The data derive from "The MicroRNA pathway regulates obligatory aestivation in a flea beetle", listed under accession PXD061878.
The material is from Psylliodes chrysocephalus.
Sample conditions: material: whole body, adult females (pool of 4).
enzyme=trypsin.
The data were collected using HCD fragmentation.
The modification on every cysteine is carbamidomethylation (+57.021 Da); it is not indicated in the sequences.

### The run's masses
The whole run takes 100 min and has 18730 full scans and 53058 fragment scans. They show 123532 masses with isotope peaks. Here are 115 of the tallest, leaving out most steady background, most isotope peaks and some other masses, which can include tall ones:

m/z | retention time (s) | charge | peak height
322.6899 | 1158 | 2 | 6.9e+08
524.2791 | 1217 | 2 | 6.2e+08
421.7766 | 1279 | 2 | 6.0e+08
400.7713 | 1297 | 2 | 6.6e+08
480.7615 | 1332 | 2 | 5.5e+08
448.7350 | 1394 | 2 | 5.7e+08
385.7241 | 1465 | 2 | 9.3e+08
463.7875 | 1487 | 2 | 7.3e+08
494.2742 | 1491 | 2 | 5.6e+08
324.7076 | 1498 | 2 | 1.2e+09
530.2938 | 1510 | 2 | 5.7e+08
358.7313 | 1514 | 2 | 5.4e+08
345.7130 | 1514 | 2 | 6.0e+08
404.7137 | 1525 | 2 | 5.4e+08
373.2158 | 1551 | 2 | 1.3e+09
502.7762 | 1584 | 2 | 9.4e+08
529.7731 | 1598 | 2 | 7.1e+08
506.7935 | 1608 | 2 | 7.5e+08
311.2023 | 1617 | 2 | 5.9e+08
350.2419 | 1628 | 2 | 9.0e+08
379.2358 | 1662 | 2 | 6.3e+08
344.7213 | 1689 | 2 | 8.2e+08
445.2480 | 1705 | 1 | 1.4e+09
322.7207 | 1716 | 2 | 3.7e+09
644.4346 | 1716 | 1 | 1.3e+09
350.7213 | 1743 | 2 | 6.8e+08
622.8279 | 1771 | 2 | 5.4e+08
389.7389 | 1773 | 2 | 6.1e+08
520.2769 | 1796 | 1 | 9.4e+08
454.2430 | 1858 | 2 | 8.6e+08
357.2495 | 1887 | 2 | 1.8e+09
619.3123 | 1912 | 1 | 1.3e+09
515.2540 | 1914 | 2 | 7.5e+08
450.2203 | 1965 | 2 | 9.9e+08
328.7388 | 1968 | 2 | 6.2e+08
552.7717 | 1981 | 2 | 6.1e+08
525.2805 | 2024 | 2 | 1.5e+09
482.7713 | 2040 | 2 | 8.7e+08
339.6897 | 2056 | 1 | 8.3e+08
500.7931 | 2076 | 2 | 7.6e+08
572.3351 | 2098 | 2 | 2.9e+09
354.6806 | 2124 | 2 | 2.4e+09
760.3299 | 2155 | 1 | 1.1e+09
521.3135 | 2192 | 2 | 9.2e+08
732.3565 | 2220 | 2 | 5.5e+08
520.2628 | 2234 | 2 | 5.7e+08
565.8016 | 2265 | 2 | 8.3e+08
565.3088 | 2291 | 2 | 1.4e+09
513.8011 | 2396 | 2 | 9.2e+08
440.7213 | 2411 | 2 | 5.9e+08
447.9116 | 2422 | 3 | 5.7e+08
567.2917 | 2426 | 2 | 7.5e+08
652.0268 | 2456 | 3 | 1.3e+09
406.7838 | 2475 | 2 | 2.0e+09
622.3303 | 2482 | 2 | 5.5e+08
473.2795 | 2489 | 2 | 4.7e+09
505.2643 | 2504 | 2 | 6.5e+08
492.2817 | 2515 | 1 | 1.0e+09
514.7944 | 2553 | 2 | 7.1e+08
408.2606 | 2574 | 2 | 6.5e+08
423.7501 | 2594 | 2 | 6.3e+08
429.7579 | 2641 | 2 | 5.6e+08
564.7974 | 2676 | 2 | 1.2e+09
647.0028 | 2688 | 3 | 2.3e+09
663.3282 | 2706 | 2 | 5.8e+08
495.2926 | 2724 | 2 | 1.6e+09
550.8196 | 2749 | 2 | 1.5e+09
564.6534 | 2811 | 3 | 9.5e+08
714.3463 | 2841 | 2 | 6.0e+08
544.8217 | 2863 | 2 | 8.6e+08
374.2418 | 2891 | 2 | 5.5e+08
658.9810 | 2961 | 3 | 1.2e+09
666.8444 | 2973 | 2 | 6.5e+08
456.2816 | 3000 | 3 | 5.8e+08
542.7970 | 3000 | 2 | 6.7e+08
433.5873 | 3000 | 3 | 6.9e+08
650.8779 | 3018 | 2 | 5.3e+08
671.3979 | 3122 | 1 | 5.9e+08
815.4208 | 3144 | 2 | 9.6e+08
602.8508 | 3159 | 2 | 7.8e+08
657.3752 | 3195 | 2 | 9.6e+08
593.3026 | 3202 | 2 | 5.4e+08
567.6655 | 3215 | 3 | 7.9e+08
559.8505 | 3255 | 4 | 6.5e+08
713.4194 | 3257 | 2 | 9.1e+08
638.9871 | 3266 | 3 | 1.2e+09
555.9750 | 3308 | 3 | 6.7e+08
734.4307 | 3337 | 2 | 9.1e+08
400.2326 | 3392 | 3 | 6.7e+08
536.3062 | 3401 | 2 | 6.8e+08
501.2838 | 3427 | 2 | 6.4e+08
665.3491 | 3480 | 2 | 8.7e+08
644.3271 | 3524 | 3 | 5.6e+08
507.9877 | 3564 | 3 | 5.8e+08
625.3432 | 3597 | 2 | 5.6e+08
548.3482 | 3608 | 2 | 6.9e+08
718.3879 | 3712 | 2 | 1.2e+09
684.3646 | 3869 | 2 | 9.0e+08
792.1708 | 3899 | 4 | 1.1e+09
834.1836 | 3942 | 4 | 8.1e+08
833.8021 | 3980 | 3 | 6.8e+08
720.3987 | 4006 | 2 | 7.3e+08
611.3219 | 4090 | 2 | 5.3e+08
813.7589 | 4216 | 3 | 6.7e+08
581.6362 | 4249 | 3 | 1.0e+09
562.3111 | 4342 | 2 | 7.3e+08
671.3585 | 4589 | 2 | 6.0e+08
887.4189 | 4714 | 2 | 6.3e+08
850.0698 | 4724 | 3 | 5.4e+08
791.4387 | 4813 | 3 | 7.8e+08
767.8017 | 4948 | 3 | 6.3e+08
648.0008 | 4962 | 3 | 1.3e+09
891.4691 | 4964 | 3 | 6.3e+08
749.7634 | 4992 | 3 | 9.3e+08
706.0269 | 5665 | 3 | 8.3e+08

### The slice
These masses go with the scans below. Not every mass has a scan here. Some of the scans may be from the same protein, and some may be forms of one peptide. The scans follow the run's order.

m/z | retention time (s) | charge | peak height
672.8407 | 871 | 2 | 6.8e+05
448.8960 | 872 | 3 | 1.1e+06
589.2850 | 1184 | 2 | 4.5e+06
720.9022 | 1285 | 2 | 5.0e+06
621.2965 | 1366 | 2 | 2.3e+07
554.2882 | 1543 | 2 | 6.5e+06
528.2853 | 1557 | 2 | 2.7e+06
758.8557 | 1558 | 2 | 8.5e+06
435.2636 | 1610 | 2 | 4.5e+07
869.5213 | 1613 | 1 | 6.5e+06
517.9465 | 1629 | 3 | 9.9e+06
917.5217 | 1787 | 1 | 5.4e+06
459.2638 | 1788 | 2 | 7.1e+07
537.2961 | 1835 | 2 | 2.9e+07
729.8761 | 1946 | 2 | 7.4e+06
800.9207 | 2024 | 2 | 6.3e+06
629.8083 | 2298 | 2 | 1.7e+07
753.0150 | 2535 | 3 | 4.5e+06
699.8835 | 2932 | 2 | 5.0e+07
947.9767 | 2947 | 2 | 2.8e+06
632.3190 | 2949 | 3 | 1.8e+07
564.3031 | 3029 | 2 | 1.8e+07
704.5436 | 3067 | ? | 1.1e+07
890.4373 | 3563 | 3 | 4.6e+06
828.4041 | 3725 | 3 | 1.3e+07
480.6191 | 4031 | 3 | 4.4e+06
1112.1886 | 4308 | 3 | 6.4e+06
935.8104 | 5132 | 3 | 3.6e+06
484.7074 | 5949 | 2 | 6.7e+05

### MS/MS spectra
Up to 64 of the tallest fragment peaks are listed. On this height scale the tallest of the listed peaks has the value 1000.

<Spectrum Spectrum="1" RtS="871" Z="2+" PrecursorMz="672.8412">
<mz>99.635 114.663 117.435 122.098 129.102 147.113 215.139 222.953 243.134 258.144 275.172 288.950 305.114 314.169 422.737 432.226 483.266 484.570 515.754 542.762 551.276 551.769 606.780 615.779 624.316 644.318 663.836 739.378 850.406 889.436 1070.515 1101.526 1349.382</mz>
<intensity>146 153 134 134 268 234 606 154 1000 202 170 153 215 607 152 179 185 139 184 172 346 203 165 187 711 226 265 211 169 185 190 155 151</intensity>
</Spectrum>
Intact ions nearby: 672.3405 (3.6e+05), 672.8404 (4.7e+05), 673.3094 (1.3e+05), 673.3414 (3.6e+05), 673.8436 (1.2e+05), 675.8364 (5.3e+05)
Proposed peptide: LEAYQQQAHQK with an M+1 precursor (confidence 99%)
Protein: Titin (PSYICH_LOCUS13344, A0A9P0D1M7)
Assigned peaks: y1-H2O = 129.102; y1 = 147.113; a2 = 215.139; b2 = 243.134; y2-NH3 = 258.144; y2 = 275.172; b3 = 314.169; y4 = 483.266; y8++ = 515.754; y9-NH3++ = 542.762; y9++ = 551.276; y10-H2O++ = 606.780; prec-NH3++ = 663.836; y6 = 739.378; y7-NH3 = 850.406; y9 = 1101.526

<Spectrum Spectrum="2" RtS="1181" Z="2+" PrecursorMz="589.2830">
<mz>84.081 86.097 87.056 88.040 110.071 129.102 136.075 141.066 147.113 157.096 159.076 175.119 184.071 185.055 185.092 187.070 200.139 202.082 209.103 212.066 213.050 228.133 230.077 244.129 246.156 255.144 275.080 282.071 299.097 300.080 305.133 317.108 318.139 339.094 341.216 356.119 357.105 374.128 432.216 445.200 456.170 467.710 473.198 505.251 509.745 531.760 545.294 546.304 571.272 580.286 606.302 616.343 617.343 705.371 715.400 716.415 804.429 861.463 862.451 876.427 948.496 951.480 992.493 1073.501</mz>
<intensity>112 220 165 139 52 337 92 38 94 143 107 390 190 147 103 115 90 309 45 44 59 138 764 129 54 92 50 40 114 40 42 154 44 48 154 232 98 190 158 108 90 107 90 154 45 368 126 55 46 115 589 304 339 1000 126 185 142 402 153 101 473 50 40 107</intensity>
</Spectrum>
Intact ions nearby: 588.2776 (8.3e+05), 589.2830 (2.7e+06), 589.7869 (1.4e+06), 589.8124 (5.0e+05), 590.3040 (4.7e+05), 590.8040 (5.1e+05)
Proposed peptide: NDSGVVTCVAR (confidence 99%)
Protein: Titin (PSYICH_LOCUS13344, A0A9P0D1M7)
Assigned peaks: a1 = 87.056; immonium D = 88.040; int. GV-CO = 129.102; int. GV = 157.096; y1 = 175.119; a2 = 202.082; b2-H2O = 212.066; b2-NH3 = 213.050; b2 = 230.077; int. SGV = 244.129; y2 = 246.156; b3-H2O = 299.097; b3-NH3 = 300.080; b3 = 317.108; b4-H2O = 356.119; b4-NH3 = 357.105; b4 = 374.128; a5 = 445.200; b5-NH3 = 456.170; b5 = 473.198; y4 = 505.251; prec-H2O++ = 580.286; y5 = 606.302; y6 = 705.371; y7 = 804.429; y8 = 861.463; y9 = 948.496

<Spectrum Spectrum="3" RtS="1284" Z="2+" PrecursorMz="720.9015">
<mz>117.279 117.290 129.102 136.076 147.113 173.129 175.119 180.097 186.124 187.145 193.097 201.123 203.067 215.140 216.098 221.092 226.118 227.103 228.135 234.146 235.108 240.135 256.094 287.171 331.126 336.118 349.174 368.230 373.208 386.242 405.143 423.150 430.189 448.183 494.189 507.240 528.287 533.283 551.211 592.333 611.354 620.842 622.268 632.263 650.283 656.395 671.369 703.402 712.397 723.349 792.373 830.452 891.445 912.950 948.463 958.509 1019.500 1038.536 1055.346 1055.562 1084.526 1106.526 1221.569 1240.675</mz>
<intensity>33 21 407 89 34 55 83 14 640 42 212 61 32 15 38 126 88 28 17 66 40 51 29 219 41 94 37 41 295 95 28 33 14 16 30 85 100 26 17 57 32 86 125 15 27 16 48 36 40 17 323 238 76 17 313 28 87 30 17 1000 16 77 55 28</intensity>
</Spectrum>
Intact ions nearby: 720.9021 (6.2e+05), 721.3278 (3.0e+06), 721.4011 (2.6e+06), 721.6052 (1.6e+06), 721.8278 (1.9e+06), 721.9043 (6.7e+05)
Proposed peptide: VTGKPQPTVAWTR (confidence 99%)
Protein: Titin (PSYICH_LOCUS13344, A0A9P0D1M7)
Assigned peaks: a2 = 173.129; y1 = 175.119; b2 = 201.123; b3-H2O = 240.135; int. TGK = 287.171; b4-H2O = 368.230; b4 = 386.242; y9++ = 528.287; y4 = 533.283; y10++ = 592.333; b6 = 611.354; y11++ = 620.842; y12++ = 671.369; y7 = 830.452; y8 = 958.509; y9-NH3 = 1038.536; y9 = 1055.562; y11 = 1240.675
Looks chimeric with: GYDSAGVAVDSADSK [z=2] - y1 = 147.113; b2 = 221.092; y2 = 234.146; b3 = 336.118; y3 = 349.174; b4 = 423.150; b5 = 494.189; y5 = 507.240; b6 = 551.211; y6 = 622.268; y8 = 792.373; y9 = 891.445; y10 = 948.463; y11 = 1019.500; y12 = 1106.526

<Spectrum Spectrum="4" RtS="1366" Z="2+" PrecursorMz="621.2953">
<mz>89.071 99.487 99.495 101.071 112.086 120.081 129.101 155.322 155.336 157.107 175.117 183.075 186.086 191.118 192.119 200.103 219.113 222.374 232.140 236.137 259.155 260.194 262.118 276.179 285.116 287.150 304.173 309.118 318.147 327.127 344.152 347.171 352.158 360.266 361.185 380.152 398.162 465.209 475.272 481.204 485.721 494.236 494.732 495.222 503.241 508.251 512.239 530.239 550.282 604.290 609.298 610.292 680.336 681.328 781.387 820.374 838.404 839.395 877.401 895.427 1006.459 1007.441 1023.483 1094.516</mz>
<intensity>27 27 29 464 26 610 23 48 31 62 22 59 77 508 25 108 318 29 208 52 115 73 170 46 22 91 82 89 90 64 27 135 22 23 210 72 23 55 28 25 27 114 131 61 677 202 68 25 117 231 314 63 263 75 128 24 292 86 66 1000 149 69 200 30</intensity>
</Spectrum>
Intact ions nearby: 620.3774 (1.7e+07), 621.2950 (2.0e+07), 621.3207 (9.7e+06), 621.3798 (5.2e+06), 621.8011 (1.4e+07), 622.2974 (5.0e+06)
Proposed peptide: FAQGGTATFEGR (confidence 90%)
Protein: Titin (PSYICH_LOCUS13344, A0A9P0D1M7)
Assigned peaks: immonium Q = 101.071; immonium R-NH3 = 112.086; immonium F = 120.081; y1-H2O = 157.107; y1 = 175.117; int. QG = 186.086; a2 = 191.118; int. AQ = 200.103; b2 = 219.113; y2 = 232.140; y3-NH3 = 344.152; b3 = 347.171; y3 = 361.185; y10-H2O++ = 503.241; y4 = 508.251; y5 = 609.298; y6 = 680.336; y7 = 781.387; y8 = 838.404; y9 = 895.427; y10-NH3 = 1006.459; y10 = 1023.483; y11 = 1094.516

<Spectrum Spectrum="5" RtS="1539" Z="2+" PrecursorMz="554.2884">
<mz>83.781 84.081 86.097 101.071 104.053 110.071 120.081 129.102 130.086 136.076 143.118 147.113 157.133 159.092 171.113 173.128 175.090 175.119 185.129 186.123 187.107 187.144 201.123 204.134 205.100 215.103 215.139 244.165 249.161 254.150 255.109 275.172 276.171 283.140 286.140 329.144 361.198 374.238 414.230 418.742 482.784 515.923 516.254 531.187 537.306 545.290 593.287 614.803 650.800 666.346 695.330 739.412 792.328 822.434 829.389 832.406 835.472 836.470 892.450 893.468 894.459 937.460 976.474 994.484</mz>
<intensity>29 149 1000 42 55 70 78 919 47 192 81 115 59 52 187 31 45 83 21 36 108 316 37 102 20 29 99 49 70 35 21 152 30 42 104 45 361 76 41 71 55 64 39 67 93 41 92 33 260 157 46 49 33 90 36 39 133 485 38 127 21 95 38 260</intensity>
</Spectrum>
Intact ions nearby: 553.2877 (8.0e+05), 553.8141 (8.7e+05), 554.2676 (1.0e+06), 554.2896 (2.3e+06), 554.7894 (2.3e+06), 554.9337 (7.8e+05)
Proposed peptide: IGDGVEYVAGK (confidence 99%)
Protein: Apolipoprotein D (PSYICH_LOCUS15107, A0A9P0D6Y8)
Assigned peaks: immonium K-NH3 = 84.081; immonium L/I = 86.097; y1-H2O = 129.102; y1-NH3 = 130.086; immonium Y = 136.076; a2 = 143.118; y1 = 147.113; b2 = 171.113; y2-H2O = 186.123; y2-NH3 = 187.107; y2 = 204.134; y3 = 275.172; b3 = 286.140; int. GDGV = 329.144; y4 = 374.238; y5 = 537.306; y6 = 666.346; y8 = 822.434; y9 = 937.460; y10-H2O = 976.474; y10 = 994.484

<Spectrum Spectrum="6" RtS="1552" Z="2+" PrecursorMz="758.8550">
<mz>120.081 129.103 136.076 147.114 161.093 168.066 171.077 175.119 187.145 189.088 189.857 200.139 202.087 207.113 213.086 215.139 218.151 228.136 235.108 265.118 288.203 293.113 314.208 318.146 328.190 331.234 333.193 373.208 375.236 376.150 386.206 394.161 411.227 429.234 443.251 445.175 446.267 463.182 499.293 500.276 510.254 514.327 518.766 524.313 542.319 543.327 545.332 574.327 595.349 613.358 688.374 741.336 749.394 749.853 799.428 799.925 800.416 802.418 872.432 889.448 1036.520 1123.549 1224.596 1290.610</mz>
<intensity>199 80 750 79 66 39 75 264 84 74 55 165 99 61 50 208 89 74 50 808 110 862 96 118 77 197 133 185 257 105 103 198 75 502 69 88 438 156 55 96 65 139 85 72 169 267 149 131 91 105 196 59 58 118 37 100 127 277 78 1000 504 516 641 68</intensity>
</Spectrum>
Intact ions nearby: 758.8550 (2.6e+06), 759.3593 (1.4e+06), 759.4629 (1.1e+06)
Proposed peptide: YETSFSNNQASLR (confidence 99%)
Protein: Titin (PSYICH_LOCUS13344, A0A9P0D1M7)
Assigned peaks: immonium F = 120.081; immonium Y = 136.076; int. TS-CO = 161.093; int. TS-H2O = 171.077; y1 = 175.119; int. TS = 189.088; int. SF-CO = 207.113; int. SF = 235.108; a2 = 265.118; y2 = 288.203; b2 = 293.113; y3 = 375.236; b3-H2O = 376.150; b3 = 394.161; b4-H2O = 463.182; y9-NH3++ = 510.254; y9++ = 518.766; y5 = 574.327; y6 = 688.374; prec-H2O++ = 749.853; y7 = 802.418; y8 = 889.448; y9 = 1036.520; y10 = 1123.549; y11 = 1224.596

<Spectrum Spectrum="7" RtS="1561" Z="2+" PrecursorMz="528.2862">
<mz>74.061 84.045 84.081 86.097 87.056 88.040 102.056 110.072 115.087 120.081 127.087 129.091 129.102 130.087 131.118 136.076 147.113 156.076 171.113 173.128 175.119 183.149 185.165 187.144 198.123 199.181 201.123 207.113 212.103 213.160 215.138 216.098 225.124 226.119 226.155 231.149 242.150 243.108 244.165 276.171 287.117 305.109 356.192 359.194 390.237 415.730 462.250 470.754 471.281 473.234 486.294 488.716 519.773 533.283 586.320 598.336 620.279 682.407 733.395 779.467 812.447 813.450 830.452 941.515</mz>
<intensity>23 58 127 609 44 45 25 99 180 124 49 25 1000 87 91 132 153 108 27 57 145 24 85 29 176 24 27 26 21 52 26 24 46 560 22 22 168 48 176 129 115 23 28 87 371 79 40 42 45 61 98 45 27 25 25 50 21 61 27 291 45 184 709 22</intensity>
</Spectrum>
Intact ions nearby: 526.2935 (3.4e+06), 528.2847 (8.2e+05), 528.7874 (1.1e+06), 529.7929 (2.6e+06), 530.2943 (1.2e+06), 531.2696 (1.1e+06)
Against scan 3, this peptide measures about 385.23 Da lighter. Recurring here: that scan's y1, y4 and y7. Shifted by that mass: scan 3's b6 to 226.119 (b2 here).
Proposed peptide: PQPTVAWTR (confidence 99%)
Protein: Titin (PSYICH_LOCUS13344, A0A9P0D1M7)
Assigned peaks: immonium T = 74.061; immonium Q-NH3 = 84.045; y1 = 175.119; a2 = 198.123; b2 = 226.119; y2 = 276.171; y7++ = 415.730; y3 = 462.250; y8-H2O++ = 470.754; prec-NH3++ = 519.773; y4 = 533.283; y6 = 733.395; y7-H2O = 812.447; y7 = 830.452

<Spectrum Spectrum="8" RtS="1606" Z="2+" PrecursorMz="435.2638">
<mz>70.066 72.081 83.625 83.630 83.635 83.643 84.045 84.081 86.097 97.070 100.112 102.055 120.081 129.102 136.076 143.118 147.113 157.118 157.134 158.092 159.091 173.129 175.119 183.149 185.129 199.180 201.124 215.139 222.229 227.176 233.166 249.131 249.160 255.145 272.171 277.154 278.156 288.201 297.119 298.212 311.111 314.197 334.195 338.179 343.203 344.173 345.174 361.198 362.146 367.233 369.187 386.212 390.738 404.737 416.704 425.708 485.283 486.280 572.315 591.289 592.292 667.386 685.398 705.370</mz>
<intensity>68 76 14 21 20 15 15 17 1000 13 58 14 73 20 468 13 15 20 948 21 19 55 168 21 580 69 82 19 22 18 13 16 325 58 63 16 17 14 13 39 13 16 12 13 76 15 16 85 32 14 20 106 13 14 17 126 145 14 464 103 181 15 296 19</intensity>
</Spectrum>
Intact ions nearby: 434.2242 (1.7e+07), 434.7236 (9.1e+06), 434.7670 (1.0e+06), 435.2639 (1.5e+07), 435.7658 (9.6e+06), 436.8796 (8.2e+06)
Proposed peptide: ALLSVNPR (confidence 99%)
Protein: Titin (PSYICH_LOCUS13344, A0A9P0D1M7)
Assigned peaks: immonium P = 70.066; immonium V = 72.081; immonium L/I = 86.097; a2 = 157.134; y1-NH3 = 158.092; int. LS-CO = 173.129; y1 = 175.119; b2 = 185.129; int. LL-CO = 199.180; int. LS = 201.124; int. LL = 227.176; y2-NH3 = 255.145; y2 = 272.171; b3 = 298.212; y6-H2O++ = 334.195; y6++ = 343.203; b4-H2O = 367.233; y3-NH3 = 369.187; y3 = 386.212; y7-H2O++ = 390.738; y4 = 485.283; y5 = 572.315; y6-H2O = 667.386; y6 = 685.398

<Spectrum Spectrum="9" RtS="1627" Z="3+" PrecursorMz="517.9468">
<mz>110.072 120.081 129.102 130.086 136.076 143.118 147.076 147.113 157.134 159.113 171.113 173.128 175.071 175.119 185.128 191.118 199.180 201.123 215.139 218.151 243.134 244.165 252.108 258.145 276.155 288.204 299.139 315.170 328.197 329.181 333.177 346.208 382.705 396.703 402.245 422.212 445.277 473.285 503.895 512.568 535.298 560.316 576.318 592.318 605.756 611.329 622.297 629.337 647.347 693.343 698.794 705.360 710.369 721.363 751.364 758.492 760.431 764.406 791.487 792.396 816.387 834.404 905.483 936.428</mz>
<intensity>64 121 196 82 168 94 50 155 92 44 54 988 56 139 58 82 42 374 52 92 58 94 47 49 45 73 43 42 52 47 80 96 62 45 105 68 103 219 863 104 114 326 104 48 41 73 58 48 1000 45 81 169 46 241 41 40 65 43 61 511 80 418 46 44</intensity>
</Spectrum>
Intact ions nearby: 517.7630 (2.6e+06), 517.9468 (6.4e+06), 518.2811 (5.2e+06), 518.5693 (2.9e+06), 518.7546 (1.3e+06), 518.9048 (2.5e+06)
Proposed peptide: AVNHLGEAISSANIR (confidence 99%)
Protein: Titin (PSYICH_LOCUS13344, A0A9P0D1M7)
Assigned peaks: immonium H = 110.072; a2 = 143.118; b2 = 171.113; y1 = 175.119; y2 = 288.204; y6-H2O++ = 315.170; b8++ = 396.703; y3 = 402.245; b4 = 422.212; y4 = 473.285; b5 = 535.298; y5 = 560.316; b6 = 592.318; y6-H2O = 629.337; y6 = 647.347; b7 = 721.363; y7 = 760.431; a8 = 764.406; b8 = 792.396; b9 = 905.483

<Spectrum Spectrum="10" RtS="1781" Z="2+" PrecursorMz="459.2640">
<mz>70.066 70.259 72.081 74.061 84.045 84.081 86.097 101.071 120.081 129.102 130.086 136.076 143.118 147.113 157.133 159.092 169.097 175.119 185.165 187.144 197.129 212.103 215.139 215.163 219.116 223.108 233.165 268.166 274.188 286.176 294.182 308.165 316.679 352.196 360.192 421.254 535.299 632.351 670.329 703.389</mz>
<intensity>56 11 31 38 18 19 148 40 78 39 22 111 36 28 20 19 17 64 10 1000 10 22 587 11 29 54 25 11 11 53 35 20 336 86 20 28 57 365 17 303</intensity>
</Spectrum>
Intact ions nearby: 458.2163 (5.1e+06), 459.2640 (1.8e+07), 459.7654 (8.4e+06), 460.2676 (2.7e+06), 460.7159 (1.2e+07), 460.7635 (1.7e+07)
Proposed peptide: TLAPNFVR (confidence 99%)
Protein: Titin (PSYICH_LOCUS13344, A0A9P0D1M7)
Assigned peaks: immonium P = 70.066; immonium V = 72.081; a1 = 74.061; immonium L/I = 86.097; immonium F = 120.081; int. AP = 169.097; y1 = 175.119; a2 = 187.144; b2-H2O = 197.129; int. PN = 212.103; b2 = 215.139; b3-H2O = 268.166; y2 = 274.188; b3 = 286.176; y5-NH3++ = 308.165; y5++ = 316.679; y6++ = 352.196; y3 = 421.254; y4 = 535.299; y5 = 632.351; y6 = 703.389

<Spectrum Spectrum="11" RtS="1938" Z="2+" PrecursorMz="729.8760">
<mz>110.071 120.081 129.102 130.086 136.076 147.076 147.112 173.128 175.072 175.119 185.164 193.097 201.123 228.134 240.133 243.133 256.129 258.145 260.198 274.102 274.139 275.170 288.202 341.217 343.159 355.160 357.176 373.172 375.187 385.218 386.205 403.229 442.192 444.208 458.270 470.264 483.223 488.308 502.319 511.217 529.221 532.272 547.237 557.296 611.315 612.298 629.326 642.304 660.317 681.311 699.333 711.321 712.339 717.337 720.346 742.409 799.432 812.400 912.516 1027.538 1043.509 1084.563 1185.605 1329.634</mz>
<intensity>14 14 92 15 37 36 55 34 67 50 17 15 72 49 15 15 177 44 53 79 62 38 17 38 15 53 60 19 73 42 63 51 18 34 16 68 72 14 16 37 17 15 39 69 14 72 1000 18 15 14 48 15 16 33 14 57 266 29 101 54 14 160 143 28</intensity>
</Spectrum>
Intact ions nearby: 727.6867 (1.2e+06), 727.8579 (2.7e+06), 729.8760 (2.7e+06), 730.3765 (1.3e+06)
Proposed peptide: SSVTGDLGIPEQQK (confidence 99%)
Protein: Titin (PSYICH_LOCUS13344, A0A9P0D1M7)
Assigned peaks: y1-H2O = 129.102; y1-NH3 = 130.086; a2 = 147.076; y1 = 147.112; int. VT-CO = 173.128; b2 = 175.072; int. VT = 201.123; b3-H2O = 256.129; y2-NH3 = 258.145; int. TGD = 274.102; b3 = 274.139; y2 = 275.170; int. GDLG = 343.159; int. PEQ = 355.160; b4-H2O = 357.176; int. VTGD = 373.172; b4 = 375.187; y3-H2O = 385.218; y3-NH3 = 386.205; y3 = 403.229; b6-H2O = 529.221; y4 = 532.272; b6 = 547.237; y5-H2O = 611.315; y5-NH3 = 612.298; y5 = 629.326; b7-H2O = 642.304; b7 = 660.317; b8-H2O = 699.333; b8 = 717.337; y6 = 742.409; y7 = 799.432; y8 = 912.516; y9 = 1027.538; y10 = 1084.563; y11 = 1185.605

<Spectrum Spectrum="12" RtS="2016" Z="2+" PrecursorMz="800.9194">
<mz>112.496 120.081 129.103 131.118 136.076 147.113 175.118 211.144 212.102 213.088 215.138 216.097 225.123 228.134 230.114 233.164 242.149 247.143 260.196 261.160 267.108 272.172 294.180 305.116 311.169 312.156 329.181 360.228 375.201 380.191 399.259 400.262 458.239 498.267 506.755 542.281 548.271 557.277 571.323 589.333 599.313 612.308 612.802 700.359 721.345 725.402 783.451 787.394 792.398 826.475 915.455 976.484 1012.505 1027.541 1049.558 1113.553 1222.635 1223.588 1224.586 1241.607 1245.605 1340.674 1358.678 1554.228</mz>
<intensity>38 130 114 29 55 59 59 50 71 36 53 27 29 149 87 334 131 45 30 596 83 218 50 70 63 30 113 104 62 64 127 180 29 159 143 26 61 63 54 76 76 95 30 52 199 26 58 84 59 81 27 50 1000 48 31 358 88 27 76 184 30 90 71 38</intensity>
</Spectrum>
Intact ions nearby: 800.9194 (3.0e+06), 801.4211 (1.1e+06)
Proposed peptide: LFVQTPQSTTPEPR (confidence 99%)
Protein: Titin (PSYICH_LOCUS13344, A0A9P0D1M7)
Assigned peaks: immonium F = 120.081; y1 = 175.118; int. QT-H2O = 212.102; int. QS = 216.097; int. VQ = 228.134; int. QT = 230.114; a2 = 233.164; int. FV = 247.143; b2 = 261.160; y2 = 272.172; int. VQT-H2O = 311.169; int. VQT = 329.181; b3 = 360.228; int. FVQ = 375.201; y4 = 498.267; y9++ = 506.755; y10-H2O++ = 548.271; y10++ = 557.277; b5-H2O = 571.323; b5 = 589.333; y5 = 599.313; y11-H2O++ = 612.308; y11-NH3++ = 612.802; y6 = 700.359; y7 = 787.394; prec-NH3++ = 792.398; y8 = 915.455; y9 = 1012.505; y10 = 1113.553; y11-H2O = 1223.588; y11-NH3 = 1224.586; y11 = 1241.607; y12 = 1340.674

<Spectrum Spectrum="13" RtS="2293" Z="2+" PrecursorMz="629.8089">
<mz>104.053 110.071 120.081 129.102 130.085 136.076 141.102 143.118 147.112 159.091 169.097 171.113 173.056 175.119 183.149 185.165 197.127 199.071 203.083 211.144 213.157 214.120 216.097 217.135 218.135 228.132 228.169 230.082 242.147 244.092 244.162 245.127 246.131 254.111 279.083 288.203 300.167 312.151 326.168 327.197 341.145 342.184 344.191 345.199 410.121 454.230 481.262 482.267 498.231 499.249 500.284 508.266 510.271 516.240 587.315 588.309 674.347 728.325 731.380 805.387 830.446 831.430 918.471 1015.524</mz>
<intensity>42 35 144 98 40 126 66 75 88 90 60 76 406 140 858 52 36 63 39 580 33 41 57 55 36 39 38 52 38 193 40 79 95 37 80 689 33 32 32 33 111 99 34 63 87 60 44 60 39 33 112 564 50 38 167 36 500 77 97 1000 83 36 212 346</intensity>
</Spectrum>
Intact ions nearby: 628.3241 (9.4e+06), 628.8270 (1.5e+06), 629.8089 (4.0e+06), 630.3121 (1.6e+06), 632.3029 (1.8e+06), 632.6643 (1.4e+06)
Proposed peptide: DGAPIMSSPDIR (confidence 99%)
Protein: Titin (PSYICH_LOCUS13344, A0A9P0D1M7)
Assigned peaks: immonium M = 104.053; int. AP-CO = 141.102; int. AP = 169.097; b2 = 173.056; y1 = 175.119; int. PI-CO = 183.149; int. PI = 211.144; a3 = 216.097; b3 = 244.092; y2 = 288.203; b4 = 341.145; int. PIM = 342.184; b5 = 454.230; y4 = 500.284; y9++ = 508.266; y5 = 587.315; y6 = 674.347; y7 = 805.387; y8 = 918.471; y9 = 1015.524

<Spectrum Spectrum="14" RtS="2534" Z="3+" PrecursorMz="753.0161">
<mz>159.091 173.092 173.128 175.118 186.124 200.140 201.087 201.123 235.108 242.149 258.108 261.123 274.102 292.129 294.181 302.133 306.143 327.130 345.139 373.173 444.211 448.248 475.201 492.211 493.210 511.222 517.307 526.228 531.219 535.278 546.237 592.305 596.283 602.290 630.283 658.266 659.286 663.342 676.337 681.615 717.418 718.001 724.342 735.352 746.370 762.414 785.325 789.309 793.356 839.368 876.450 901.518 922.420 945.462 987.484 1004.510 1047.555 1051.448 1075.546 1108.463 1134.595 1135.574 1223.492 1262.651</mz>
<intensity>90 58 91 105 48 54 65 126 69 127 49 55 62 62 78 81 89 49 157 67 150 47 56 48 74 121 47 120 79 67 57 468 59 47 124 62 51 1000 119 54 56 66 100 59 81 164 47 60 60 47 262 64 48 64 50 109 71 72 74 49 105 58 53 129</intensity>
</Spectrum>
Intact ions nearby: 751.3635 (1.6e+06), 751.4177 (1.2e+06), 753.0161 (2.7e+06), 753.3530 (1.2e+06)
Proposed peptide: VSDAAWYQCTAQNVAGSTATR (confidence 99%)
Protein: Titin (PSYICH_LOCUS13344, A0A9P0D1M7)
Assigned peaks: immonium W = 159.091; int. TA = 173.092; y1 = 175.118; int. DAA = 258.108; int. SDA = 274.102; int. YQ = 292.129; b3 = 302.133; int. SDAA = 345.139; b4 = 373.173; b5 = 444.211; y4 = 448.248; y5 = 535.278; y6 = 592.305; a6 = 602.290; b6 = 630.283; y7 = 663.342; y14-NH3++ = 724.342; y8 = 762.414; b7 = 793.356; y9 = 876.450; y10-NH3 = 987.484; y10 = 1004.510; y11 = 1075.546

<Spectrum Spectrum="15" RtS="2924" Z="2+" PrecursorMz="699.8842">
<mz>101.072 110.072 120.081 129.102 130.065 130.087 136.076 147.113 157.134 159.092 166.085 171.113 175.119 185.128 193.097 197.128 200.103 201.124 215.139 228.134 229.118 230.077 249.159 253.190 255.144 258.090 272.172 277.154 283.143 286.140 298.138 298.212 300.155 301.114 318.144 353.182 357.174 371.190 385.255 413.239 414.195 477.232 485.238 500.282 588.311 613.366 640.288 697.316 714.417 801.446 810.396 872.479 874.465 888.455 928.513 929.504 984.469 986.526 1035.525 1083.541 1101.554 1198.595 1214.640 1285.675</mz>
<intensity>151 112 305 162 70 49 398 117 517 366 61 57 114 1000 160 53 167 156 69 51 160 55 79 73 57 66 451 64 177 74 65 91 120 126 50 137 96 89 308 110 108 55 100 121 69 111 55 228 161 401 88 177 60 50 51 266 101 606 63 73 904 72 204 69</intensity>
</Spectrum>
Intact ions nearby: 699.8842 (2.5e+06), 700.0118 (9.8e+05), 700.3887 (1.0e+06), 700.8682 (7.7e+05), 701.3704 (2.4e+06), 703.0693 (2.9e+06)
Proposed peptide: IAIDGGASTLDIPR (confidence 99%)
Protein: Titin (PSYICH_LOCUS13344, A0A9P0D1M7)
Assigned peaks: a2 = 157.134; y1 = 175.119; b2 = 185.128; int. TL-H2O = 197.128; int. ID-CO = 201.124; int. TL = 215.139; int. ID = 229.118; int. DGG = 230.077; y2-NH3 = 255.144; y2 = 272.172; int. IDG = 286.140; b3 = 298.212; int. AID = 300.155; int. DGGA = 301.114; int. AIDG = 357.174; y3 = 385.255; b4 = 413.239; y4 = 500.282; y5 = 613.366; y6 = 714.417; y7 = 801.446; y8 = 872.479; y9 = 929.504; y10 = 986.526; y11-H2O = 1083.541; y11 = 1101.554; y12 = 1214.640; y13 = 1285.675

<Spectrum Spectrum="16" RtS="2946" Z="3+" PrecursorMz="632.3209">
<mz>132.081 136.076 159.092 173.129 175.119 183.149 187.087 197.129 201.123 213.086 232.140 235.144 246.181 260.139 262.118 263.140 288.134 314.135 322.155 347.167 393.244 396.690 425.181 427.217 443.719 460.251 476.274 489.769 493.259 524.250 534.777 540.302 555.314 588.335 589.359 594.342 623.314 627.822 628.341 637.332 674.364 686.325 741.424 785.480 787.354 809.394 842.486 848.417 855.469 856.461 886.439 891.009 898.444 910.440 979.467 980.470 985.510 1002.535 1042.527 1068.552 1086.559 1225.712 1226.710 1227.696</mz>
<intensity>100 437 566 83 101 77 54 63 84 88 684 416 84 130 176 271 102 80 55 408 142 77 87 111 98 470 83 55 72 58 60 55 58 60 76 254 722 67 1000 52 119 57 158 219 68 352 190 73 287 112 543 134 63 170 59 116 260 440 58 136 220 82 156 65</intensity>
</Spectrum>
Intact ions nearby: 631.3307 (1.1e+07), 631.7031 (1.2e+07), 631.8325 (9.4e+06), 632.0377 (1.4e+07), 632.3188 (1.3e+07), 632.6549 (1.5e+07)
Proposed peptide: VTGRPYPDVTWYIN(deam)GR (confidence 99%)
Protein: Titin (PSYICH_LOCUS13344, A0A9P0D1M7)
Assigned peaks: immonium Y = 136.076; immonium W = 159.092; a2 = 173.129; y1 = 175.119; b2 = 201.123; int. PD = 213.086; y2 = 232.140; int. TW-CO = 260.139; int. TW = 288.134; y3 = 347.167; y6-NH3++ = 396.690; b8++ = 443.719; y4 = 460.251; b9++ = 493.259; b10-H2O++ = 534.777; y5 = 623.314; b11-H2O++ = 627.822; b6 = 674.364; y6 = 809.394; b8 = 886.439; y15++ = 898.444; y7 = 910.440; b9 = 985.510; b10-H2O = 1068.552; b10 = 1086.559

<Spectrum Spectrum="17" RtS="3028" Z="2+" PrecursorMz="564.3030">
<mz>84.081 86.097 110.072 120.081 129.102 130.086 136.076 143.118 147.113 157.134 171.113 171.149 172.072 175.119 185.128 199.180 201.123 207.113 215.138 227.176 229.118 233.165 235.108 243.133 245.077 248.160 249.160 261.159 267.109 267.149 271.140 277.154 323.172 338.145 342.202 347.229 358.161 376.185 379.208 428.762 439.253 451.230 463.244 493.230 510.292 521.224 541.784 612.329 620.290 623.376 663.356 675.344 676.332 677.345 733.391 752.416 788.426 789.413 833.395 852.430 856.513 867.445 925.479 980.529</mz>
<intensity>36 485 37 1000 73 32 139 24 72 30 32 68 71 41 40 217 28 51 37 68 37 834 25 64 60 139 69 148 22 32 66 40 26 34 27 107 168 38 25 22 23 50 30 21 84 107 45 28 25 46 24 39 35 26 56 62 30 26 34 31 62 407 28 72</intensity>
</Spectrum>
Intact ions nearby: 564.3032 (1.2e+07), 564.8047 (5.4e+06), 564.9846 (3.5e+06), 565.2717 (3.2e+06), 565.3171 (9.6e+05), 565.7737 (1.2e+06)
Proposed peptide: FLDELYVTK (confidence 99%)
Protein: Apolipoprotein D (PSYICH_LOCUS15107, A0A9P0D6Y8)
Assigned peaks: immonium K-NH3 = 84.081; immonium L/I = 86.097; immonium F = 120.081; y1-H2O = 129.102; y1-NH3 = 130.086; immonium Y = 136.076; y1 = 147.113; int. VT = 201.123; int. EL-CO = 215.138; int. LD = 229.118; a2 = 233.165; int. EL = 243.133; int. DE = 245.077; y2 = 248.160; int. LY-CO = 249.160; b2 = 261.159; int. LY = 277.154; y3 = 347.229; int. LDE = 358.161; b3 = 376.185; y4 = 510.292; int. DELY = 521.224; y5 = 623.376; y6 = 752.416; y7 = 867.445; y8 = 980.529

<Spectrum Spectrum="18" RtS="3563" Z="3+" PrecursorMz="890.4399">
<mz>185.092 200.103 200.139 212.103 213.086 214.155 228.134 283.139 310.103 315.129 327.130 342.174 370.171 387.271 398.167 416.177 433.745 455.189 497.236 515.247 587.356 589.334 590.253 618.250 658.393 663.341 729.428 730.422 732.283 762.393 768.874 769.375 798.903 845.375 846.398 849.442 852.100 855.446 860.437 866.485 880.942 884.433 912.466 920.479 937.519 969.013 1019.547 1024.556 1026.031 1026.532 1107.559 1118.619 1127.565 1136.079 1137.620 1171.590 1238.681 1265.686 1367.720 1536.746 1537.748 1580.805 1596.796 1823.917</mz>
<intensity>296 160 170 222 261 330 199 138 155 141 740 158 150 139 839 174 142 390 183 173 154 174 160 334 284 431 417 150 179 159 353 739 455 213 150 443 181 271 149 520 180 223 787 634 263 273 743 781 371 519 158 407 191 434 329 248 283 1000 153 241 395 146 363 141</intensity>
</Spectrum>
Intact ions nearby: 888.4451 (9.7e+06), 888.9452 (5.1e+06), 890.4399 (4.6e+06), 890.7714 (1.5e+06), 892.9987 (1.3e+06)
Proposed peptide: DPNAGYNININDETISAHAAAEVLR with an M+1 precursor (confidence 99%)
Protein: Apolipoprotein D (PSYICH_LOCUS15107, A0A9P0D6Y8)
Assigned peaks: a2 = 185.092; int. NI-CO = 200.139; int. PN = 212.103; b2 = 213.086; int. NI = 228.134; int. PNA = 283.139; b3-NH3 = 310.103; b3 = 327.130; a4 = 370.171; y3 = 387.271; b4 = 398.167; y8++ = 433.745; b5 = 455.189; y5 = 587.356; a6 = 590.253; b6 = 618.250; y6 = 658.393; y7 = 729.428; y15++ = 798.903; b8 = 845.375; y16++ = 855.446; y8 = 866.485; prec-NH3+++ = 884.433; y17++ = 912.466; y9 = 937.519; y18++ = 969.013; y10 = 1024.556; y19++ = 1026.031; y19++ 13C = 1026.532; y20++ = 1107.559; y21-NH3++ = 1127.565; y21++ = 1136.079; y11 = 1137.620; y22++ = 1171.590; y12 = 1238.681; y13 = 1367.720; y15 = 1596.796; y17 = 1823.917

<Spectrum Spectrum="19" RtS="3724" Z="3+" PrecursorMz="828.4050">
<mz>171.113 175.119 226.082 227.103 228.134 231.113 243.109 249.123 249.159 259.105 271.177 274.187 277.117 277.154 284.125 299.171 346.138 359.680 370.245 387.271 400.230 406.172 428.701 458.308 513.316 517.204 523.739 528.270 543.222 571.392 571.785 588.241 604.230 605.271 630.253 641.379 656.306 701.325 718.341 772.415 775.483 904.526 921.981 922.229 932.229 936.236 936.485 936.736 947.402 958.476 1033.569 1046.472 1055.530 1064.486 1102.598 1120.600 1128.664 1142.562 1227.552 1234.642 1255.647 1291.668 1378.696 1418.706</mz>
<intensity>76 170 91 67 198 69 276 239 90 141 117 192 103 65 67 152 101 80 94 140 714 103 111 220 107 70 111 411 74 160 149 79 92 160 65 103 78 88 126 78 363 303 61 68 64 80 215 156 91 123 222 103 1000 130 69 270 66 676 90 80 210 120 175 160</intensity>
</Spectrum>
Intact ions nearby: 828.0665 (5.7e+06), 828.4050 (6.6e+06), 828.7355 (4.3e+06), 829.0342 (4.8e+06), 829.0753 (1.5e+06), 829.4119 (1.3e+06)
Proposed peptide: NQYGAAICSVYISPEGMQIPQR with an M+1 precursor (confidence 99%)
Protein: Titin (PSYICH_LOCUS13344, A0A9P0D1M7)
Assigned peaks: y1 = 175.119; b2-NH3 = 226.082; int. PE = 227.103; b2 = 243.109; int. YI-CO = 249.159; int. YI = 277.154; int. PEG = 284.125; y3 = 400.230; b3 = 406.172; y4 = 513.316; b5-NH3 = 517.204; y9++ = 528.270; int. PEGMQ = 543.222; y10++ = 571.785; b6-NH3 = 588.241; b6 = 605.271; y5 = 641.379; int. PEGMQI = 656.306; b7-NH3 = 701.325; y6 = 772.415; b9-H2O = 947.402; y8 = 958.476; b10-H2O = 1046.472; y9 = 1055.530; b10 = 1064.486; y10 = 1142.562; b11 = 1227.552; y11 = 1255.647; y12 = 1418.706

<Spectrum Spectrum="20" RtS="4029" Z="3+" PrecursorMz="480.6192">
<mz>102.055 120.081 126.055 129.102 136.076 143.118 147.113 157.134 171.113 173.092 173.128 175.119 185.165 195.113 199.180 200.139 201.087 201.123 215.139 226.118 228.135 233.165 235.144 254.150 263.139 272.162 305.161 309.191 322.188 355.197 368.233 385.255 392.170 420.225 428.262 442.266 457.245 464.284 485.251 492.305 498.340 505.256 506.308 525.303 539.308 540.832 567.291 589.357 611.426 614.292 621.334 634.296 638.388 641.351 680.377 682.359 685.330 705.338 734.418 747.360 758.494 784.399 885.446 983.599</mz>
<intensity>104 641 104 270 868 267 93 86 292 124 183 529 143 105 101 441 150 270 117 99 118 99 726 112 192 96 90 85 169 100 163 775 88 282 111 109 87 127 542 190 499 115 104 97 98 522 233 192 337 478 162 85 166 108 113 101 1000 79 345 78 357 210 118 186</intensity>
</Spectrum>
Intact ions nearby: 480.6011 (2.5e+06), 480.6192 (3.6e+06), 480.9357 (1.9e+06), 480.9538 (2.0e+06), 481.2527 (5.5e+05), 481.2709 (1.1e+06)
Proposed peptide: VYPPPQFIIPLR (confidence 99%)
Protein: Titin (PSYICH_LOCUS13344, A0A9P0D1M7)
Assigned peaks: immonium F = 120.081; immonium Y = 136.076; y1 = 175.119; int. PP = 195.113; int. PQ = 226.118; a2 = 235.144; b2 = 263.139; y3-NH3 = 368.233; y3 = 385.255; int. PPPQ = 420.225; b4 = 457.245; y8++ = 492.305; y4 = 498.340; y9++ = 540.832; int. PPPQF = 567.291; y10++ = 589.357; y5 = 611.426; int. PPPQFI = 680.377; b6 = 682.359; y6 = 758.494; y8 = 983.599
Looks chimeric with: VALTGLTVAEYFR [z=3] - b2 = 171.113; y2 = 322.188; b5 = 442.266; y3 = 485.251; y4 = 614.292; y5 = 685.330; y6 = 784.399; y7 = 885.446

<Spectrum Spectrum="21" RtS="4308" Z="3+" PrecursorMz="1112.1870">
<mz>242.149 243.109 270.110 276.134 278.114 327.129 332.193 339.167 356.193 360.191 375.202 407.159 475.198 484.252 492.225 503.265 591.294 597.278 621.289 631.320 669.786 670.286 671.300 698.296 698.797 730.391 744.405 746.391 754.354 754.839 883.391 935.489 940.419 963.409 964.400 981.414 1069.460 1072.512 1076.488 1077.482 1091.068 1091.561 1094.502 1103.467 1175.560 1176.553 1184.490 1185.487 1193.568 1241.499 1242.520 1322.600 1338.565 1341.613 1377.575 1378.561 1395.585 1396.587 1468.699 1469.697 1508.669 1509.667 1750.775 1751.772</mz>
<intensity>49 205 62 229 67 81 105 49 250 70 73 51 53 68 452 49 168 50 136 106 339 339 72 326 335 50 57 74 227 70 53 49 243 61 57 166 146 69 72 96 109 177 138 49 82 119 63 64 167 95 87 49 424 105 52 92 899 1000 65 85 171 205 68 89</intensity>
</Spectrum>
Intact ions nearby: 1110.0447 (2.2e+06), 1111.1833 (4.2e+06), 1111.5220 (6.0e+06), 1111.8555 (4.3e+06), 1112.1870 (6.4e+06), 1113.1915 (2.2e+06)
Proposed peptide: LTYNESTGDIVFQINQIGPGDEGEYVCNAK with an M+3 precursor (confidence 95%)
Protein: Titin (PSYICH_LOCUS13344, A0A9P0D1M7)
Assigned peaks: int. QI = 242.149; int. NQ = 243.109; int. PGD = 270.110; int. FQ = 276.134; int. YN = 278.114; int. GPGD = 327.129; y3 = 332.193; int. QIN = 356.193; b3-H2O = 360.191; int. VFQ = 375.202; int. YNE = 407.159; y4-NH3 = 475.198; int. QINQ = 484.252; y4 = 492.225; int. FQIN = 503.265; y5 = 591.294; b5 = 621.289; y12++ = 669.786; y12++ 13C = 670.286; y13++ = 698.296; y13++ 13C = 698.797; y6 = 754.354; y14++ = 754.839; y7 = 883.391; y8 = 940.419; b9-H2O = 963.409; b9 = 981.414; y9 = 1069.460; b10-H2O = 1076.488; b10-NH3 = 1077.482; b10 = 1094.502; b11-H2O = 1175.560; b11-NH3 = 1176.553; y10 = 1184.490; y10 13C = 1185.487; b11 = 1193.568; y11 = 1241.499; y12 = 1338.565; y13-H2O = 1377.575; y13-NH3 = 1378.561; y13 = 1395.585; y13 13C = 1396.587; b13 = 1468.699; b13 13C = 1469.697; y14 = 1508.669; y14 13C = 1509.667; y16 = 1750.775; y16 13C = 1751.772

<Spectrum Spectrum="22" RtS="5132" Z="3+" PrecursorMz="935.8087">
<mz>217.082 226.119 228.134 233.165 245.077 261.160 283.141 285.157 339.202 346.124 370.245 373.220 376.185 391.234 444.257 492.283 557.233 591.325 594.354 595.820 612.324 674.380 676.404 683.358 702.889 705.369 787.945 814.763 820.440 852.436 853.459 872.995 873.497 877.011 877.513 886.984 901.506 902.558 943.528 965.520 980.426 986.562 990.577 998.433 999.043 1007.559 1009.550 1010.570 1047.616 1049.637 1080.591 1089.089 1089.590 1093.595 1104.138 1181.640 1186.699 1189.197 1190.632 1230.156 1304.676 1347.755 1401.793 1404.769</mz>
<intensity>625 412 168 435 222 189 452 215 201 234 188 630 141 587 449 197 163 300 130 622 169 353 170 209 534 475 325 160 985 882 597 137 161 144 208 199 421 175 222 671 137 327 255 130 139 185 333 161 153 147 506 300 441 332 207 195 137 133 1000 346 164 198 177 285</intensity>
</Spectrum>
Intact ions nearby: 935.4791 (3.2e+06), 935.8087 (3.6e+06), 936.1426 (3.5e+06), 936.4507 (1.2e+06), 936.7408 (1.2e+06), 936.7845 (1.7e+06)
Proposed peptide: TDEPGQYQIEEISQHFLLALTPFK with an M+1 precursor (confidence 99%)
Protein: Apolipoprotein D (PSYICH_LOCUS15107, A0A9P0D6Y8)
Assigned peaks: b2 = 217.082; int. PGQ = 283.141; b3 = 346.124; y3 = 391.234; y4 = 492.283; y6 = 676.404; y21+++ = 820.440; y15++ = 886.984; y16++ = 943.528; y17-NH3++ = 999.043; y17++ = 1007.559; y9 = 1049.637; y18++ = 1089.089; y18++ 13C = 1089.590; y20++ = 1181.640; y10 = 1186.699; y21++ = 1230.156; y12 = 1401.793

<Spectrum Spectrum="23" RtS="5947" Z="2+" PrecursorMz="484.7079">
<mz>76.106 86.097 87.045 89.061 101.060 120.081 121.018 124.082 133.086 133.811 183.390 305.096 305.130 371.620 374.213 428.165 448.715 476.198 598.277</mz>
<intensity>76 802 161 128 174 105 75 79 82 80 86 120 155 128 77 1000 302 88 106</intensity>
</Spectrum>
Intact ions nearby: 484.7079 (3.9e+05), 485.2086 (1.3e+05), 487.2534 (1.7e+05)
Proposed peptide: not identified

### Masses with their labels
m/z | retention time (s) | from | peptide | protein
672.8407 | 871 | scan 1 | LEAYQQQAHQK with an M+1 precursor | Titin (A0A9P0D1M7)
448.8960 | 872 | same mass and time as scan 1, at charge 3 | LEAYQQQAHQK with an M+1 precursor | Titin (A0A9P0D1M7)
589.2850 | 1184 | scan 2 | NDSGVVTCVAR | Titin (A0A9P0D1M7)
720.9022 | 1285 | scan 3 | VTGKPQPTVAWTR | Titin (A0A9P0D1M7)
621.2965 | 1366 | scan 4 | FAQGGTATFEGR | Titin (A0A9P0D1M7)
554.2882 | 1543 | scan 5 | IGDGVEYVAGK | Apolipoprotein D (A0A9P0D6Y8)
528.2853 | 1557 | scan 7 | PQPTVAWTR | Titin (A0A9P0D1M7)
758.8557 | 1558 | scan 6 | YETSFSNNQASLR | Titin (A0A9P0D1M7)
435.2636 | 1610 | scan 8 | ALLSVNPR | Titin (A0A9P0D1M7)
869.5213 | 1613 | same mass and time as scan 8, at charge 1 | ALLSVNPR | Titin (A0A9P0D1M7)
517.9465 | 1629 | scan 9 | AVNHLGEAISSANIR | Titin (A0A9P0D1M7)
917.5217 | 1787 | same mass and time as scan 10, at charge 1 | TLAPNFVR | Titin (A0A9P0D1M7)
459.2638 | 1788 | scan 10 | TLAPNFVR | Titin (A0A9P0D1M7)
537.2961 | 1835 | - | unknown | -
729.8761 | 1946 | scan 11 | SSVTGDLGIPEQQK | Titin (A0A9P0D1M7)
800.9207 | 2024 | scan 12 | LFVQTPQSTTPEPR | Titin (A0A9P0D1M7)
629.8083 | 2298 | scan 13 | DGAPIMSSPDIR | Titin (A0A9P0D1M7)
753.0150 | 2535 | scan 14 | VSDAAWYQCTAQNVAGSTATR | Titin (A0A9P0D1M7)
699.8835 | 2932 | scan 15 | IAIDGGASTLDIPR | Titin (A0A9P0D1M7)
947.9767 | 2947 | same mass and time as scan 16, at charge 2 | VTGRPYPDVTWYIN(deam)GR | Titin (A0A9P0D1M7)
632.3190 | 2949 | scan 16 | VTGRPYPDVTWYIN(deam)GR | Titin (A0A9P0D1M7)
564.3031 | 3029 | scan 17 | FLDELYVTK | Apolipoprotein D (A0A9P0D6Y8)
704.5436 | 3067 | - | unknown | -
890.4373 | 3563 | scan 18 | DPNAGYNININDETISAHAAAEVLR with an M+1 precursor | Apolipoprotein D (A0A9P0D6Y8)
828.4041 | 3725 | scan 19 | NQYGAAICSVYISPEGMQIPQR with an M+1 precursor | Titin (A0A9P0D1M7)
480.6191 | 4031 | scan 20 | VYPPPQFIIPLR | Titin (A0A9P0D1M7)
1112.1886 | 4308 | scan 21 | LTYNESTGDIVFQINQIGPGDEGEYVCNAK with an M+3 precursor | Titin (A0A9P0D1M7)
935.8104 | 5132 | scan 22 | TDEPGQYQIEEISQHFLLALTPFK with an M+1 precursor | Apolipoprotein D (A0A9P0D6Y8)
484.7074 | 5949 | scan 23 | unknown | -

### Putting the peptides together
- Scans 1, 2, 3, 4, 6, 7, 8, 9, 10, 11, 12, 13, 14, 15, 16, 19, 20 and 21: 18 peptides of Titin (PSYICH_LOCUS13344, A0A9P0D1M7). These scans cover residues 72-96, 109-160, 276-288, 349-356, 375-390, 418-428, 487-512, 515-535, 538-551, 593-604, 684-691, 807-821, 826-839 and 847-857 of its 4818 residues.
- Scans 5, 17, 18 and 22: 4 peptides of Apolipoprotein D (PSYICH_LOCUS15107, A0A9P0D6Y8). These scans cover residues 66-89, 158-166, 192-216 and 222-232 of its 263 residues.